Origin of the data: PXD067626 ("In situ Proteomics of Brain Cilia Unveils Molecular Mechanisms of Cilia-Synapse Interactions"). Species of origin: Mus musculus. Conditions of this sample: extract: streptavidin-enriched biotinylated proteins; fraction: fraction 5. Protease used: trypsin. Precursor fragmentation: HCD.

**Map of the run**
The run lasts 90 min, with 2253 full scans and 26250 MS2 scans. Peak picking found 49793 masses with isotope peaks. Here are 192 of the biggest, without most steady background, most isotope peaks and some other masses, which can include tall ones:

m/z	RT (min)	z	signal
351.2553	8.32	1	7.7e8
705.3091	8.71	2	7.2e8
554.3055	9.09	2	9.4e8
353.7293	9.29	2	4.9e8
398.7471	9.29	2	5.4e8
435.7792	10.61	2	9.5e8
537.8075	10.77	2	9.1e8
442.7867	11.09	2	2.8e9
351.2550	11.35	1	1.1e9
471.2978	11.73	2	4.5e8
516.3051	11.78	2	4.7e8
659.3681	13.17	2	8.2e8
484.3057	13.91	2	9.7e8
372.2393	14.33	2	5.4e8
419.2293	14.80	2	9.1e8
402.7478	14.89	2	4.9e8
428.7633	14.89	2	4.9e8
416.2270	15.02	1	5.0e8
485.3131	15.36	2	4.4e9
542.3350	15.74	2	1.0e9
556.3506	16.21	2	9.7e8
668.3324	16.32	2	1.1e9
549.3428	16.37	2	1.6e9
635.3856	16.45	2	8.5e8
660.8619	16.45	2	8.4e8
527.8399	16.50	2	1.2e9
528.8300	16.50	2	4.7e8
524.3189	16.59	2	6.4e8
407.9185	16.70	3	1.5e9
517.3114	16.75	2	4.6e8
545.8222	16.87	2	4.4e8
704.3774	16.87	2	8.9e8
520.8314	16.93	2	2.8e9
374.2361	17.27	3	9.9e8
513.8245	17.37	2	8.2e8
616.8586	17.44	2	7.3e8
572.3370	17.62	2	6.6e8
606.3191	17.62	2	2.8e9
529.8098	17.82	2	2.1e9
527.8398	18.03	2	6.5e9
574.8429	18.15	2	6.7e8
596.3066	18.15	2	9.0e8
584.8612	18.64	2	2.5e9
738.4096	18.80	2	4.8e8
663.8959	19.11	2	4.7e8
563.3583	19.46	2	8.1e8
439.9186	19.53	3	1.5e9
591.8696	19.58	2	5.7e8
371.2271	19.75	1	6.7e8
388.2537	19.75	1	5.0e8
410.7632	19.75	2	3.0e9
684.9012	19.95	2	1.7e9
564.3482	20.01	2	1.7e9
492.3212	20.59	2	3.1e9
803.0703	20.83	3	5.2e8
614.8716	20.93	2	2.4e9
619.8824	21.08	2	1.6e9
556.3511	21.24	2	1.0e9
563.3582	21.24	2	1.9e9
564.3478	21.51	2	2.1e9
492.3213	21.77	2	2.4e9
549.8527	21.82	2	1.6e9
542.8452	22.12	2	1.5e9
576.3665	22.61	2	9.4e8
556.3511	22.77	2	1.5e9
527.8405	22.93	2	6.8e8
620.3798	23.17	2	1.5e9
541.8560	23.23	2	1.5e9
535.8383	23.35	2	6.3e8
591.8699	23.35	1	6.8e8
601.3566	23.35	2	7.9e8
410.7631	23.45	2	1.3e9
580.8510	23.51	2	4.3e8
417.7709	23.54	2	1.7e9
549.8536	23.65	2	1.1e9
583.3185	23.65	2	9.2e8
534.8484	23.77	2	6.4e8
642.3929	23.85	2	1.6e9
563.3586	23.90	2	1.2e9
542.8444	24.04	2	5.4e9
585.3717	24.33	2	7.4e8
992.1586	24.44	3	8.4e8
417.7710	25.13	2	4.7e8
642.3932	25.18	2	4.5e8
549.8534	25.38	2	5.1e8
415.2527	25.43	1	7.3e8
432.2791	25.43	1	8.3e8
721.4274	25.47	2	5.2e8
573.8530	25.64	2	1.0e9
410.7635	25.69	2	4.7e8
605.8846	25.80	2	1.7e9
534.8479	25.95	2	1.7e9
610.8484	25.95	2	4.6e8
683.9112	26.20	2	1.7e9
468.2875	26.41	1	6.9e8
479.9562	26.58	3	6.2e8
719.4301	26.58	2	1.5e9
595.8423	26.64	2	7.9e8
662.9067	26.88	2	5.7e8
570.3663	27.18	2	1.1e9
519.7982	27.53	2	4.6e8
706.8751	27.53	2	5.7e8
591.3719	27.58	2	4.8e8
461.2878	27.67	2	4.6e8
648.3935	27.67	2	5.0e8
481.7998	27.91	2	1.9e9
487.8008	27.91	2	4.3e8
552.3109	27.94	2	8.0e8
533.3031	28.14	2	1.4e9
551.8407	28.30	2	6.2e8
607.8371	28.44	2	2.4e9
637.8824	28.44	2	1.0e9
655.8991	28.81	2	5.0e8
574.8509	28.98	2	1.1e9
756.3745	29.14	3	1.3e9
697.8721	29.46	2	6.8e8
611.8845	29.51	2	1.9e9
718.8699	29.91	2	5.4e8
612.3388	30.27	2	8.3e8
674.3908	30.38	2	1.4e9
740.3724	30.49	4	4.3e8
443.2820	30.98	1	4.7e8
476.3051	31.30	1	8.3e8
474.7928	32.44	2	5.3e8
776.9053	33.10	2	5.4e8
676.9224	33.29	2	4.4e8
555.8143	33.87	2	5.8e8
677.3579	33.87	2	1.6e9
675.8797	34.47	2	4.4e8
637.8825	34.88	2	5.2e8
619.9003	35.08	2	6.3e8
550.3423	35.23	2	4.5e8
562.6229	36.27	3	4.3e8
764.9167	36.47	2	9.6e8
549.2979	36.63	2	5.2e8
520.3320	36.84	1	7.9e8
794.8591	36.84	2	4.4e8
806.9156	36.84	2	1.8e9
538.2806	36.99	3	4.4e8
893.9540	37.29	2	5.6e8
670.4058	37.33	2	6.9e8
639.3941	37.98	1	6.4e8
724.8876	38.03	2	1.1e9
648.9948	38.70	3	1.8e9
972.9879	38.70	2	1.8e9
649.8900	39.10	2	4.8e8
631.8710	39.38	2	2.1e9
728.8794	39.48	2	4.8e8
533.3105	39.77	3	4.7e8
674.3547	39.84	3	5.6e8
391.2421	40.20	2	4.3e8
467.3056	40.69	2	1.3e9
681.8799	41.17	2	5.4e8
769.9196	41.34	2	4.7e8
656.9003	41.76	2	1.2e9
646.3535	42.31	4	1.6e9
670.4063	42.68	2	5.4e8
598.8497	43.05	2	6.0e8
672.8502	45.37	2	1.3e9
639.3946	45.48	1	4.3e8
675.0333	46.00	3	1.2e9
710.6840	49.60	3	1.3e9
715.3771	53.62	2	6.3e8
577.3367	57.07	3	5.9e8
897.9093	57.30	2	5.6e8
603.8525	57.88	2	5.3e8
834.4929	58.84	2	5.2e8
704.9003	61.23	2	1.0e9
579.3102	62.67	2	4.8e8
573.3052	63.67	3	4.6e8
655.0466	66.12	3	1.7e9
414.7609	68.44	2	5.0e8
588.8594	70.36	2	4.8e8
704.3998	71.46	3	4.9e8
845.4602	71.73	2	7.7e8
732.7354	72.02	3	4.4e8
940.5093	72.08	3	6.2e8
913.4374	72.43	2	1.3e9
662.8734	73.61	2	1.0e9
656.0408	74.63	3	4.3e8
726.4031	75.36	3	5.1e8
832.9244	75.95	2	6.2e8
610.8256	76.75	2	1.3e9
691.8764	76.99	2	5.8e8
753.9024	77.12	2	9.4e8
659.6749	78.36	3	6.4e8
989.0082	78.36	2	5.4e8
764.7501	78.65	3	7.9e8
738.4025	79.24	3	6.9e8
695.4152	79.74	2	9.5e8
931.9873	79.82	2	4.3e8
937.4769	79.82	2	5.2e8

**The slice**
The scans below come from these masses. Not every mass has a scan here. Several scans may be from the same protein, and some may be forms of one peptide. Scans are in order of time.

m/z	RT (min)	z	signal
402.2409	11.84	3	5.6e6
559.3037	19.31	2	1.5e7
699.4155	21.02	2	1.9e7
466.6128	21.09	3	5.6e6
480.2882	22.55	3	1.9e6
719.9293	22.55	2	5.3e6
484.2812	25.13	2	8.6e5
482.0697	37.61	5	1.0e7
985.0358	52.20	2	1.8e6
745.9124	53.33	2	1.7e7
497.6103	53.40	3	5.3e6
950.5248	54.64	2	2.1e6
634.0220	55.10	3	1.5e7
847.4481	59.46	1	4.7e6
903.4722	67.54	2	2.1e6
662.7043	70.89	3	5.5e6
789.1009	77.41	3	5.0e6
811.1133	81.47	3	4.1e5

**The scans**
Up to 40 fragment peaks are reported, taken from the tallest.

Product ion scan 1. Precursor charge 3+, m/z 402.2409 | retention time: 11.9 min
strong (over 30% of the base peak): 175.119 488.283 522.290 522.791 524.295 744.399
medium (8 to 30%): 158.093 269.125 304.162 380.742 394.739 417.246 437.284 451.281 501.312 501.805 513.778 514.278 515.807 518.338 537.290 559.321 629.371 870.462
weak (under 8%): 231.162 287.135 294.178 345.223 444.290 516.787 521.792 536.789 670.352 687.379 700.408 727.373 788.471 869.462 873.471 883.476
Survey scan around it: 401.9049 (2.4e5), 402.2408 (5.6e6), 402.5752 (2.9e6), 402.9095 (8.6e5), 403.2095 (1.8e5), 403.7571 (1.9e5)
Proposed sequence: [TMTpro]-RGQAALER (prob. 99%)
From: Large ribosomal subunit protein uL13 (Rpl13a, P19253)
Annotated peaks:
175.119: y1
744.399: y7
488.283: y4
559.321: y5
451.281: b6²⁺
394.739: b5²⁺
158.093: y1-NH3
417.246: y3
515.807: b7²⁺
518.338: b2
629.371: b3-NH3
304.162: y2
501.312: b2-NH3
287.135: y2-NH3
687.379: y6
788.471: b5
231.162: b1²⁺
670.352: y6-NH3
727.373: y7-NH3
700.408: b4-NH3

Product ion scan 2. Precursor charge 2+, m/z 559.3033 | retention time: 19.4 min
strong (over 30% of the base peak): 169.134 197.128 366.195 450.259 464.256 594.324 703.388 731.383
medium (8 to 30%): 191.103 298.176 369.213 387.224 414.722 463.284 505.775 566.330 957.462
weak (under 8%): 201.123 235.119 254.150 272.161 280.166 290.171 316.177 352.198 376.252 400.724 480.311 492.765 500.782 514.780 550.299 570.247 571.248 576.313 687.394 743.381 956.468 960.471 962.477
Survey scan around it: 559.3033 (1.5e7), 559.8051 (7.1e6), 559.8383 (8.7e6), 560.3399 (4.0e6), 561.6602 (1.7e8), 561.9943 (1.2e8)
Proposed sequence: [TMTpro]-ASMHPVTA (prob. 99%)
From: Leukotriene A-4 hydrolase (Lta4h, P24527)
Annotated peaks:
731.383: b4
594.324: b3
366.195: b4²⁺
169.134: int. PV-CO
703.388: a4
464.256: b6²⁺
197.128: int. PV
387.224: y4
414.722: b5²⁺
505.775: b7-H2O²⁺
463.284: b2
191.103: y2
298.176: int. PVT
566.330: a3
369.213: y4-H2O
514.780: b7²⁺
576.313: b3-H2O
376.252: b1
280.166: int. PVT-H2O
235.119: int. HP
550.299: parent-H2O²⁺
201.123: int. VT
272.161: y3-H2O
290.171: y3

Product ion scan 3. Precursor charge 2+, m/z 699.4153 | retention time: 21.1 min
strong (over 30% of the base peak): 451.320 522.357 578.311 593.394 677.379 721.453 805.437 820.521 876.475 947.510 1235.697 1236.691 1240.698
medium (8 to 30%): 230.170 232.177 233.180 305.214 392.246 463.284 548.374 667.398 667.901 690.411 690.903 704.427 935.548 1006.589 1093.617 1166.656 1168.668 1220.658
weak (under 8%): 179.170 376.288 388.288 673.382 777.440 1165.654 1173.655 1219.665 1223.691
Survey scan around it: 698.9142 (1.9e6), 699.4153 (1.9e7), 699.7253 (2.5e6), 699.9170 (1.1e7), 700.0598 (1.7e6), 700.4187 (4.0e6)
Proposed sequence: [TMTpro]-SADVQAAK[TMTpro] (prob. 99%)
From: Cytochrome b-c1 complex subunit 2, mitochondrial (Uqcrc2, Q9DB77)
Annotated peaks:
578.311: b3
805.437: b5
451.320: y1
820.521: y5
721.453: y4
947.510: b7
876.475: b6
593.394: y3
677.379: b4
522.357: y2
935.548: y6
392.246: b1
463.284: b2
1006.589: y7
305.214: cleaved tag
690.411: parent-H2O²⁺
704.427: y4-NH3
690.903: parent-NH3²⁺
777.440: a5

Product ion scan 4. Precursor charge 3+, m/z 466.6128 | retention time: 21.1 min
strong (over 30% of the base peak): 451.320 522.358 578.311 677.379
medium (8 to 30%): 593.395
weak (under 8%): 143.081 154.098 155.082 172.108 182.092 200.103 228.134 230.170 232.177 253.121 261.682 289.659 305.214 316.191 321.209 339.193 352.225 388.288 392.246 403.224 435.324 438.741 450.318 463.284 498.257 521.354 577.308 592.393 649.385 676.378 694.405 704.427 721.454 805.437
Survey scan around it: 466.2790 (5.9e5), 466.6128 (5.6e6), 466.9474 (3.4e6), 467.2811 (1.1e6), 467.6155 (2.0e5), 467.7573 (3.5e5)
The same neutral mass as scan 3, at another charge and at about the same time. Shared peaks include that scan's b2, b3, b4, b5, y1, y2, y3 and y4.
Proposed sequence: [TMTpro]-SADVQAAK[TMTpro] (prob. 99%)
From: Cytochrome b-c1 complex subunit 2, mitochondrial (Uqcrc2, Q9DB77)
Annotated peaks:
578.311: b3
522.358: y2
451.320: y1
677.379: b4
593.395: y3
704.427: y4-NH3
805.437: b5
463.284: b2
228.134: int. VQ
649.385: a4
392.246: b1
305.214: cleaved tag
261.682: y2²⁺
721.454: y4
172.108: int. QA-CO
143.081: int. AA
200.103: int. QA

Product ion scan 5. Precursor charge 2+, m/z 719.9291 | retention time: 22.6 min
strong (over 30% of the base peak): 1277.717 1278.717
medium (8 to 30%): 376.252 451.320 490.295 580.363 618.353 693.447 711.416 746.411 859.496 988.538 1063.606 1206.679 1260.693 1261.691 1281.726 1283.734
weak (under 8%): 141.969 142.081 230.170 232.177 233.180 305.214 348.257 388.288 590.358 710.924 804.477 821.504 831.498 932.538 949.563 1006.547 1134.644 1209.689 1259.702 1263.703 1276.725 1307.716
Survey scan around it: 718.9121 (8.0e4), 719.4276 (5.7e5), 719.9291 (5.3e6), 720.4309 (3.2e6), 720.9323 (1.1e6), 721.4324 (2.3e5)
Proposed sequence: [TMTpro]-ANQQLEK[TMTpro] (prob. 95%)
From: Ras GTPase-activating-like protein IQGAP2 (Iqgap2, Q3UQ44) (or a close relative)
Annotated peaks:
711.416: parent-NH3²⁺
451.320: y1
988.538: b6
746.411: b4
859.496: b5
693.447: y3
580.363: y2
376.252: b1
1063.606: y6
618.353: b3
490.295: b2
305.214: cleaved tag
821.504: y4
710.924: parent-H2O²⁺
949.563: y5
348.257: a1
590.358: a3
932.538: y5-NH3
804.477: y4-NH3
831.498: a5

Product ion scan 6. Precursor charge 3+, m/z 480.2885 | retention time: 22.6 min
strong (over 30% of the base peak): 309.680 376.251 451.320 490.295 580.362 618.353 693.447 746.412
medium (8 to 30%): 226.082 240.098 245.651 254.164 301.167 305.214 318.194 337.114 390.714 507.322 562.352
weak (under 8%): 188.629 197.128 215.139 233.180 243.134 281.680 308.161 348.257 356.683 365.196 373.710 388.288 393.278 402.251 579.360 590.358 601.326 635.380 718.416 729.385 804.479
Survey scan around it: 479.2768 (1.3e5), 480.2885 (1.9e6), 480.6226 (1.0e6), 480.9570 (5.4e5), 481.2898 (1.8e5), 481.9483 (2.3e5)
Same neutral mass as scan 5, at another charge and at about the same time. Shared peaks include that scan's b1, b2, b3, b4, y1, y2 and y3.
Proposed sequence: [TMTpro]-ANQQLEK[TMTpro] (prob. 95%)
From: Ras GTPase-activating-like protein IQGAP2 (Iqgap2, Q3UQ44) (or a close relative)
Annotated peaks:
580.362: y2
451.320: y1
376.251: b1
490.295: b2
693.447: y3
746.412: b4
618.353: b3
305.214: cleaved tag
562.352: y2-H2O
281.680: y2-H2O²⁺
729.385: b4-NH3
590.358: a3
804.479: y4-NH3
718.416: a4
601.326: b3-NH3
215.139: int. LE-CO
402.251: y4-H2O²⁺
243.134: int. LE
348.257: a1

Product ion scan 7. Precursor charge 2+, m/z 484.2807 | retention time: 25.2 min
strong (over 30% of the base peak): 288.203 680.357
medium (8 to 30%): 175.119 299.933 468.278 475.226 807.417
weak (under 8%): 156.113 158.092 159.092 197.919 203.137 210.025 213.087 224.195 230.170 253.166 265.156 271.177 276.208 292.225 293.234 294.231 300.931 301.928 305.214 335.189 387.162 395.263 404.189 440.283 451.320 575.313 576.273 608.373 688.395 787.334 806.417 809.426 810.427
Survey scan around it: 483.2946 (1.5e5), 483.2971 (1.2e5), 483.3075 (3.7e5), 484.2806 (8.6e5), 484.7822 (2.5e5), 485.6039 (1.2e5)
Proposed sequence: unassigned

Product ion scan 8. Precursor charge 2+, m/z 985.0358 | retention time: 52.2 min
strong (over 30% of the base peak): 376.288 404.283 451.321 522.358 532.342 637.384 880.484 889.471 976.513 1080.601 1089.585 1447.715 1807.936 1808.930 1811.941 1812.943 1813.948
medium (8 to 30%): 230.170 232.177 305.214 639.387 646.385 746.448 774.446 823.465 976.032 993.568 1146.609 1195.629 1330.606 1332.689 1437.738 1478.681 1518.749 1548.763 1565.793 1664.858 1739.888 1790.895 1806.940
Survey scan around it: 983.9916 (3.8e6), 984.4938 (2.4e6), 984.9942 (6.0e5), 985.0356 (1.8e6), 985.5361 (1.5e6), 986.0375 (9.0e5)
Proposed sequence: [TMTpro]-VQNQDSLGWDAK[TMTpro] (prob. 99%)
From: Iron-sulfur clusters transporter ABCB7, mitochondrial (Abcb7, Q61102)
Annotated peaks:
522.358: y2
1447.715: b10
889.471: b5
404.283: b1
880.484: y5
1080.601: y7
1089.585: b7
451.321: y1
637.384: y3
376.288: a1
532.342: b2
305.214: cleaved tag
646.385: b3
1195.629: y8
1146.609: b8
1437.738: y10
1518.749: b11
823.465: y4
1565.793: y11
774.446: b4
1332.689: b9
993.568: y6
1548.763: y11-NH3
746.448: a4
976.032: parent-H2O²⁺

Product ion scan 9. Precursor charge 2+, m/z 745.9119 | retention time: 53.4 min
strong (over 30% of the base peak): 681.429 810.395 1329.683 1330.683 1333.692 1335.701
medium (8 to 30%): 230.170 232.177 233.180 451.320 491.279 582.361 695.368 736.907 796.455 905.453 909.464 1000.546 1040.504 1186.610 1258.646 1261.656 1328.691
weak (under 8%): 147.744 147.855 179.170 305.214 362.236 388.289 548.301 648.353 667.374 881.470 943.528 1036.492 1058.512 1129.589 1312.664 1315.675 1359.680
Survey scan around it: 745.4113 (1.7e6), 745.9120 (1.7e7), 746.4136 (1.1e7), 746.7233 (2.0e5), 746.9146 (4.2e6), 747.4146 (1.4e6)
Proposed sequence: [TMTpro]-GEGFDVMK[TMTpro] (prob. 99%)
From: Developmentally-regulated GTP-binding protein 2 (Drg2, Q9QXB9)
Annotated peaks:
810.395: b5
681.429: y3
909.464: b6
582.361: y2
1040.504: b7
451.320: y1
1000.546: y6
796.455: y4
491.279: b2
695.368: b4
736.907: parent-H2O²⁺
305.214: cleaved tag
362.236: b1
1129.589: y7
943.528: y5
667.374: a4
548.301: b3
881.470: a6

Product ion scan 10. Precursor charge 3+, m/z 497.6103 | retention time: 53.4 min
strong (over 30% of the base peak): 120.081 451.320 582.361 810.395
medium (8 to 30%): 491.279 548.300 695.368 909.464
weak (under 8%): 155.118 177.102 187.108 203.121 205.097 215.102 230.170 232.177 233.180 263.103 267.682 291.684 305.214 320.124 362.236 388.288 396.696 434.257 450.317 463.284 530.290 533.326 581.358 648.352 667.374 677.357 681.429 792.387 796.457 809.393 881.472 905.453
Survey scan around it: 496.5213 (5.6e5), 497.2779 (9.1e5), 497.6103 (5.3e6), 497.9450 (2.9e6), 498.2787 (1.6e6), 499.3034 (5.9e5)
Same neutral mass as scan 9, in a different charge state and at about the same time. Recurring here: that scan's b3, b4, b5, b6, y1, y2, y3 and y4.
Proposed sequence: [TMTpro]-GEGFDVMK[TMTpro] (prob. 99%)
From: Developmentally-regulated GTP-binding protein 2 (Drg2, Q9QXB9)
Annotated peaks:
810.395: b5
582.361: y2
451.320: y1
120.081: Imm-F
548.300: b3
909.464: b6
695.368: b4
491.279: b2
187.108: int. DV-CO
681.429: y3
263.103: int. FD
320.124: int. GFD
291.684: y2²⁺
667.374: a4
530.290: b3-H2O
305.214: cleaved tag
362.236: b1
177.102: int. GF-CO
796.457: y4
677.357: b4-H2O
205.097: int. GF
881.472: a6
215.102: int. DV
463.284: a2
792.387: b5-H2O

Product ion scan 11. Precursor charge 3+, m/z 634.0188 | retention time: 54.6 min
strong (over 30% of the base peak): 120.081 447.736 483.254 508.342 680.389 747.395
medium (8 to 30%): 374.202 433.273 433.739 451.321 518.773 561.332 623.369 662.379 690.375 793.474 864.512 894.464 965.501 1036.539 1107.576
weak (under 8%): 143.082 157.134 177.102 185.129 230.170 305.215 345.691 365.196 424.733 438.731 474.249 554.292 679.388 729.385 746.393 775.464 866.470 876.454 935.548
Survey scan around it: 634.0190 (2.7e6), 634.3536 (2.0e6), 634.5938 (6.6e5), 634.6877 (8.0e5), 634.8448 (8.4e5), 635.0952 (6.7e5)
Proposed sequence: [TMTpro]-QQEGFAAALGDGK[TMTpro] (prob. 99%)
From: Large ribosomal subunit protein bL20m (Mrpl20, Q9CQL4)
Annotated peaks:
680.389: y4
120.081: Imm-F
747.395: b4
508.342: y2
623.369: y3
894.464: b5
1107.576: b8
793.474: y5
965.501: b6
1036.539: b7
690.375: b3
561.332: b2
864.512: y6
433.273: b1
451.321: y1
662.379: a3
157.134: int. AL-CO
729.385: b4-H2O
866.470: a5
143.082: int. AA
935.548: y7
305.215: cleaved tag
876.454: b5-H2O
775.464: y5-H2O
185.129: int. AL

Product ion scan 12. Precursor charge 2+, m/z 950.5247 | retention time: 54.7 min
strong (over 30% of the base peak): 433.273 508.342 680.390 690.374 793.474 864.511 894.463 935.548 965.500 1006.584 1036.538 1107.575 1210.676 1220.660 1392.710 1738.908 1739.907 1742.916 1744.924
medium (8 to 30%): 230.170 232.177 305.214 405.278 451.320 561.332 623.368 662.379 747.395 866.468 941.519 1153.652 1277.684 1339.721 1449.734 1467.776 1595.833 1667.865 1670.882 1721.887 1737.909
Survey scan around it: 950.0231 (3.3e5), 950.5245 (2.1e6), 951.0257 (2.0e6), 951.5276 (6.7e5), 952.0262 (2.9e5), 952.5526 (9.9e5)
The same neutral mass as scan 11, in a different charge state and at about the same time. Shared peaks include scan 11's b8, y1, y2, y3, y4, y5, y6 and y7.
Proposed sequence: [TMTpro]-QQEGFAAALGDGK[TMTpro] (prob. 99%)
From: Large ribosomal subunit protein bL20m (Mrpl20, Q9CQL4)
Annotated peaks:
508.342: y2
1392.710: b11
1036.538: b7
680.390: y4
965.500: b6
1107.575: b8
894.463: b5
433.273: b1
1220.660: b9
864.511: y6
690.374: b3
793.474: y5
935.548: y7
1210.676: y10
1006.584: y8
747.395: b4
866.468: a5
561.332: b2
305.214: cleaved tag
1467.776: y12
451.320: y1
941.519: parent-H2O²⁺
623.368: y3
1339.721: y11
405.278: a1
1277.684: b10
1153.652: y9
662.379: a3
1449.734: b12

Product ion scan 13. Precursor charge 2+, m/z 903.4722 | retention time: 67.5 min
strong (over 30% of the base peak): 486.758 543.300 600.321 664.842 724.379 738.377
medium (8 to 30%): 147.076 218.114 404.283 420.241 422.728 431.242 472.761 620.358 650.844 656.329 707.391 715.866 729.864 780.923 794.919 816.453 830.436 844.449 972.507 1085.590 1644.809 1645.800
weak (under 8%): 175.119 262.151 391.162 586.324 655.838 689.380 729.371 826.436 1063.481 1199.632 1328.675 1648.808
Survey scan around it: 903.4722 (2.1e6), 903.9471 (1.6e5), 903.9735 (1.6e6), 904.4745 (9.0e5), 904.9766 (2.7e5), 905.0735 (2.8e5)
Proposed sequence: [TMTpro]-DLSSHQLNEFLAQ (prob. 99%)
From: Leukotriene A-4 hydrolase (Lta4h, P24527)
Annotated peaks:
664.842: b9²⁺
738.377: b10²⁺
486.758: b6²⁺
600.321: b8²⁺
543.300: b7²⁺
844.449: b5
794.919: b11²⁺
707.391: b4
972.507: b6
729.864: b10-NH3²⁺
420.241: b1
1085.590: b7
147.076: y1
656.329: b9-NH3²⁺
816.453: a5
218.114: y2
620.358: b3
830.436: b12²⁺
689.380: b4-H2O
391.162: int. NEF
826.436: b5-H2O
655.838: b9-H2O²⁺
1328.675: b9
729.371: b10-H2O²⁺
1199.632: b8

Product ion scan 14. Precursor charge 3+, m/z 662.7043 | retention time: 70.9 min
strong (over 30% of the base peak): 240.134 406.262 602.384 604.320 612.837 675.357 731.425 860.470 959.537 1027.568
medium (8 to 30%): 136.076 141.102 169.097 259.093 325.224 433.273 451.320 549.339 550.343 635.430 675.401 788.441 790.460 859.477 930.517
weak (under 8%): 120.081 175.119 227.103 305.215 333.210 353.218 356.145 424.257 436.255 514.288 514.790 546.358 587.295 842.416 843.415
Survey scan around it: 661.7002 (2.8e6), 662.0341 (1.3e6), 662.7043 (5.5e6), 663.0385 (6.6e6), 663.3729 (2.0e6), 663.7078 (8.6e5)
Proposed sequence: [TMTpro]-TPVEEVPAAIAPFQGR (prob. 99%)
From: Splicing factor 3B subunit 3 (Sf3b3, Q921M3)
Annotated peaks:
860.470: b5
1027.568: y10
604.320: y5
959.537: b6
675.357: y6
406.262: b1
731.425: b4
602.384: b3
240.134: int. PAA
859.477: y8
788.441: y7
169.097: int. PA
141.102: int. PA-CO
930.517: y9
259.093: int. EE
175.119: y1
353.218: int. PAAI
120.081: Imm-F
424.257: int. PAAIA
514.790: y10²⁺ iso1
587.295: y5-NH3
514.288: y10²⁺
305.215: cleaved tag

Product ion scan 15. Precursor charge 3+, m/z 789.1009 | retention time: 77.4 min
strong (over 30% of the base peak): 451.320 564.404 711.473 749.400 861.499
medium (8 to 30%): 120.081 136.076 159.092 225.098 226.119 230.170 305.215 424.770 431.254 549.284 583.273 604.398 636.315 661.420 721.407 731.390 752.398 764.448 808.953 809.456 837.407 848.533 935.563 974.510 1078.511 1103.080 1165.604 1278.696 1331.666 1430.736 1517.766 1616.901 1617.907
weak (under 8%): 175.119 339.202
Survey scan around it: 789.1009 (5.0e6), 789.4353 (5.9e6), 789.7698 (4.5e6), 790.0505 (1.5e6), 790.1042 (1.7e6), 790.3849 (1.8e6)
Proposed sequence: [TMTpro]-EDSIPQLEDVSHFLK[TMTpro] (prob. 99%)
From: Tyrosine 3-monooxygenase (Th, P24529)
Annotated peaks:
749.400: b4
711.473: y3
451.320: y1
564.404: y2
636.315: b3
226.119: int. PQ
549.284: b2
583.273: int. PQLED
721.407: a4
848.533: y4
809.456: y11²⁺ iso1
935.563: y5
731.390: b4-H2O
1517.766: b11
1617.907: y11 iso1
120.081: Imm-F
1430.736: b10
1616.901: y11
1331.666: b9
974.510: b6
1278.696: y8
225.098: int. SH
808.953: y11²⁺
305.215: cleaved tag
424.770: y4²⁺
339.202: int. IPQ

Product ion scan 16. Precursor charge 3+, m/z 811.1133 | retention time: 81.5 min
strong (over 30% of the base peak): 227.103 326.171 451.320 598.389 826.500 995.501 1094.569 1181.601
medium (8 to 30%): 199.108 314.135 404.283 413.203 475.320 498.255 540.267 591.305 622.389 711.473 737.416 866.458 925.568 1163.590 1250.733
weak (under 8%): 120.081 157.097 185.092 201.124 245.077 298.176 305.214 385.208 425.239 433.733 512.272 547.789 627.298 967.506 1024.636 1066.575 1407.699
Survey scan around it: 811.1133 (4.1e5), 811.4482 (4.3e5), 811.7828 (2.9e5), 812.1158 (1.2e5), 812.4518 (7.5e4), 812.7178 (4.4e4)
Proposed sequence: [TMTpro]-VAFDEEVSPEVVDIFK[TMTpro] (prob. 99%)
From: Myotubularin-related protein 13 (Sbf2, E9PXF8)
Annotated peaks:
598.389: y2
1181.601: b8
995.501: b6
1094.569: b7
451.320: y1
227.103: int. PE
826.500: y4
326.171: int. PEV
925.568: y5
737.416: b4
866.458: b5
711.473: y3
1163.590: b8-H2O
540.267: int. PEVVD
314.135: int. SPE
404.283: b1
622.389: b3
475.320: b2
199.108: int. PE-CO
1250.733: y8
413.203: int. EVSP
185.092: int. SP
1407.699: b10
1024.636: y6
425.239: int. PEVV
305.214: cleaved tag
245.077: int. DE
967.506: a6
120.081: Imm-F
157.097: int. SP-CO
1066.575: a7

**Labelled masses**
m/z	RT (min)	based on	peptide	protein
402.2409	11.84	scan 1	[TMTpro]-RGQAALER	Rpl13a
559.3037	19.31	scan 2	[TMTpro]-ASMHPVTA	Lta4h
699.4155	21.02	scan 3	[TMTpro]-SADVQAAK[TMTpro]	Uqcrc2
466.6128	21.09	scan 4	[TMTpro]-SADVQAAK[TMTpro]	Uqcrc2
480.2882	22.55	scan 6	[TMTpro]-ANQQLEK[TMTpro]	Iqgap2 (or a close relative)
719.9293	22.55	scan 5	[TMTpro]-ANQQLEK[TMTpro]	Iqgap2 (or a close relative)
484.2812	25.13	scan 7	unlabelled	-
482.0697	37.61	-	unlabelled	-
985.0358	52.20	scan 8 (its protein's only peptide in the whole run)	[TMTpro]-VQNQDSLGWDAK[TMTpro]	Abcb7 (rests on one peptide)
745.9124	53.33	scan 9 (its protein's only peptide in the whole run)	[TMTpro]-GEGFDVMK[TMTpro]	Drg2 (rests on one peptide)
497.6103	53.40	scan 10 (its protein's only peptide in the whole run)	[TMTpro]-GEGFDVMK[TMTpro]	Drg2 (rests on one peptide)
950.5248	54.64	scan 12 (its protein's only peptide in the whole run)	[TMTpro]-QQEGFAAALGDGK[TMTpro]	Mrpl20 (rests on one peptide)
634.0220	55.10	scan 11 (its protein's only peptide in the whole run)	[TMTpro]-QQEGFAAALGDGK[TMTpro]	Mrpl20 (rests on one peptide)
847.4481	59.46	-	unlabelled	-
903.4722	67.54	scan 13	[TMTpro]-DLSSHQLNEFLAQ	Lta4h
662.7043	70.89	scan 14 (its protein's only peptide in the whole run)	[TMTpro]-TPVEEVPAAIAPFQGR	Sf3b3 (rests on one peptide)
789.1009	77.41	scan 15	[TMTpro]-EDSIPQLEDVSHFLK[TMTpro]	Th
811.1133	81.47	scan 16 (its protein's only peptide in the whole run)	[TMTpro]-VAFDEEVSPEVVDIFK[TMTpro]	Sbf2 (rests on one peptide)

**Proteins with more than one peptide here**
- Scans 2 and 13: 2 peptides of Leukotriene A-4 hydrolase (Lta4h, P24527). These scans cover residues 494-506 and 594-601 of its 611 residues.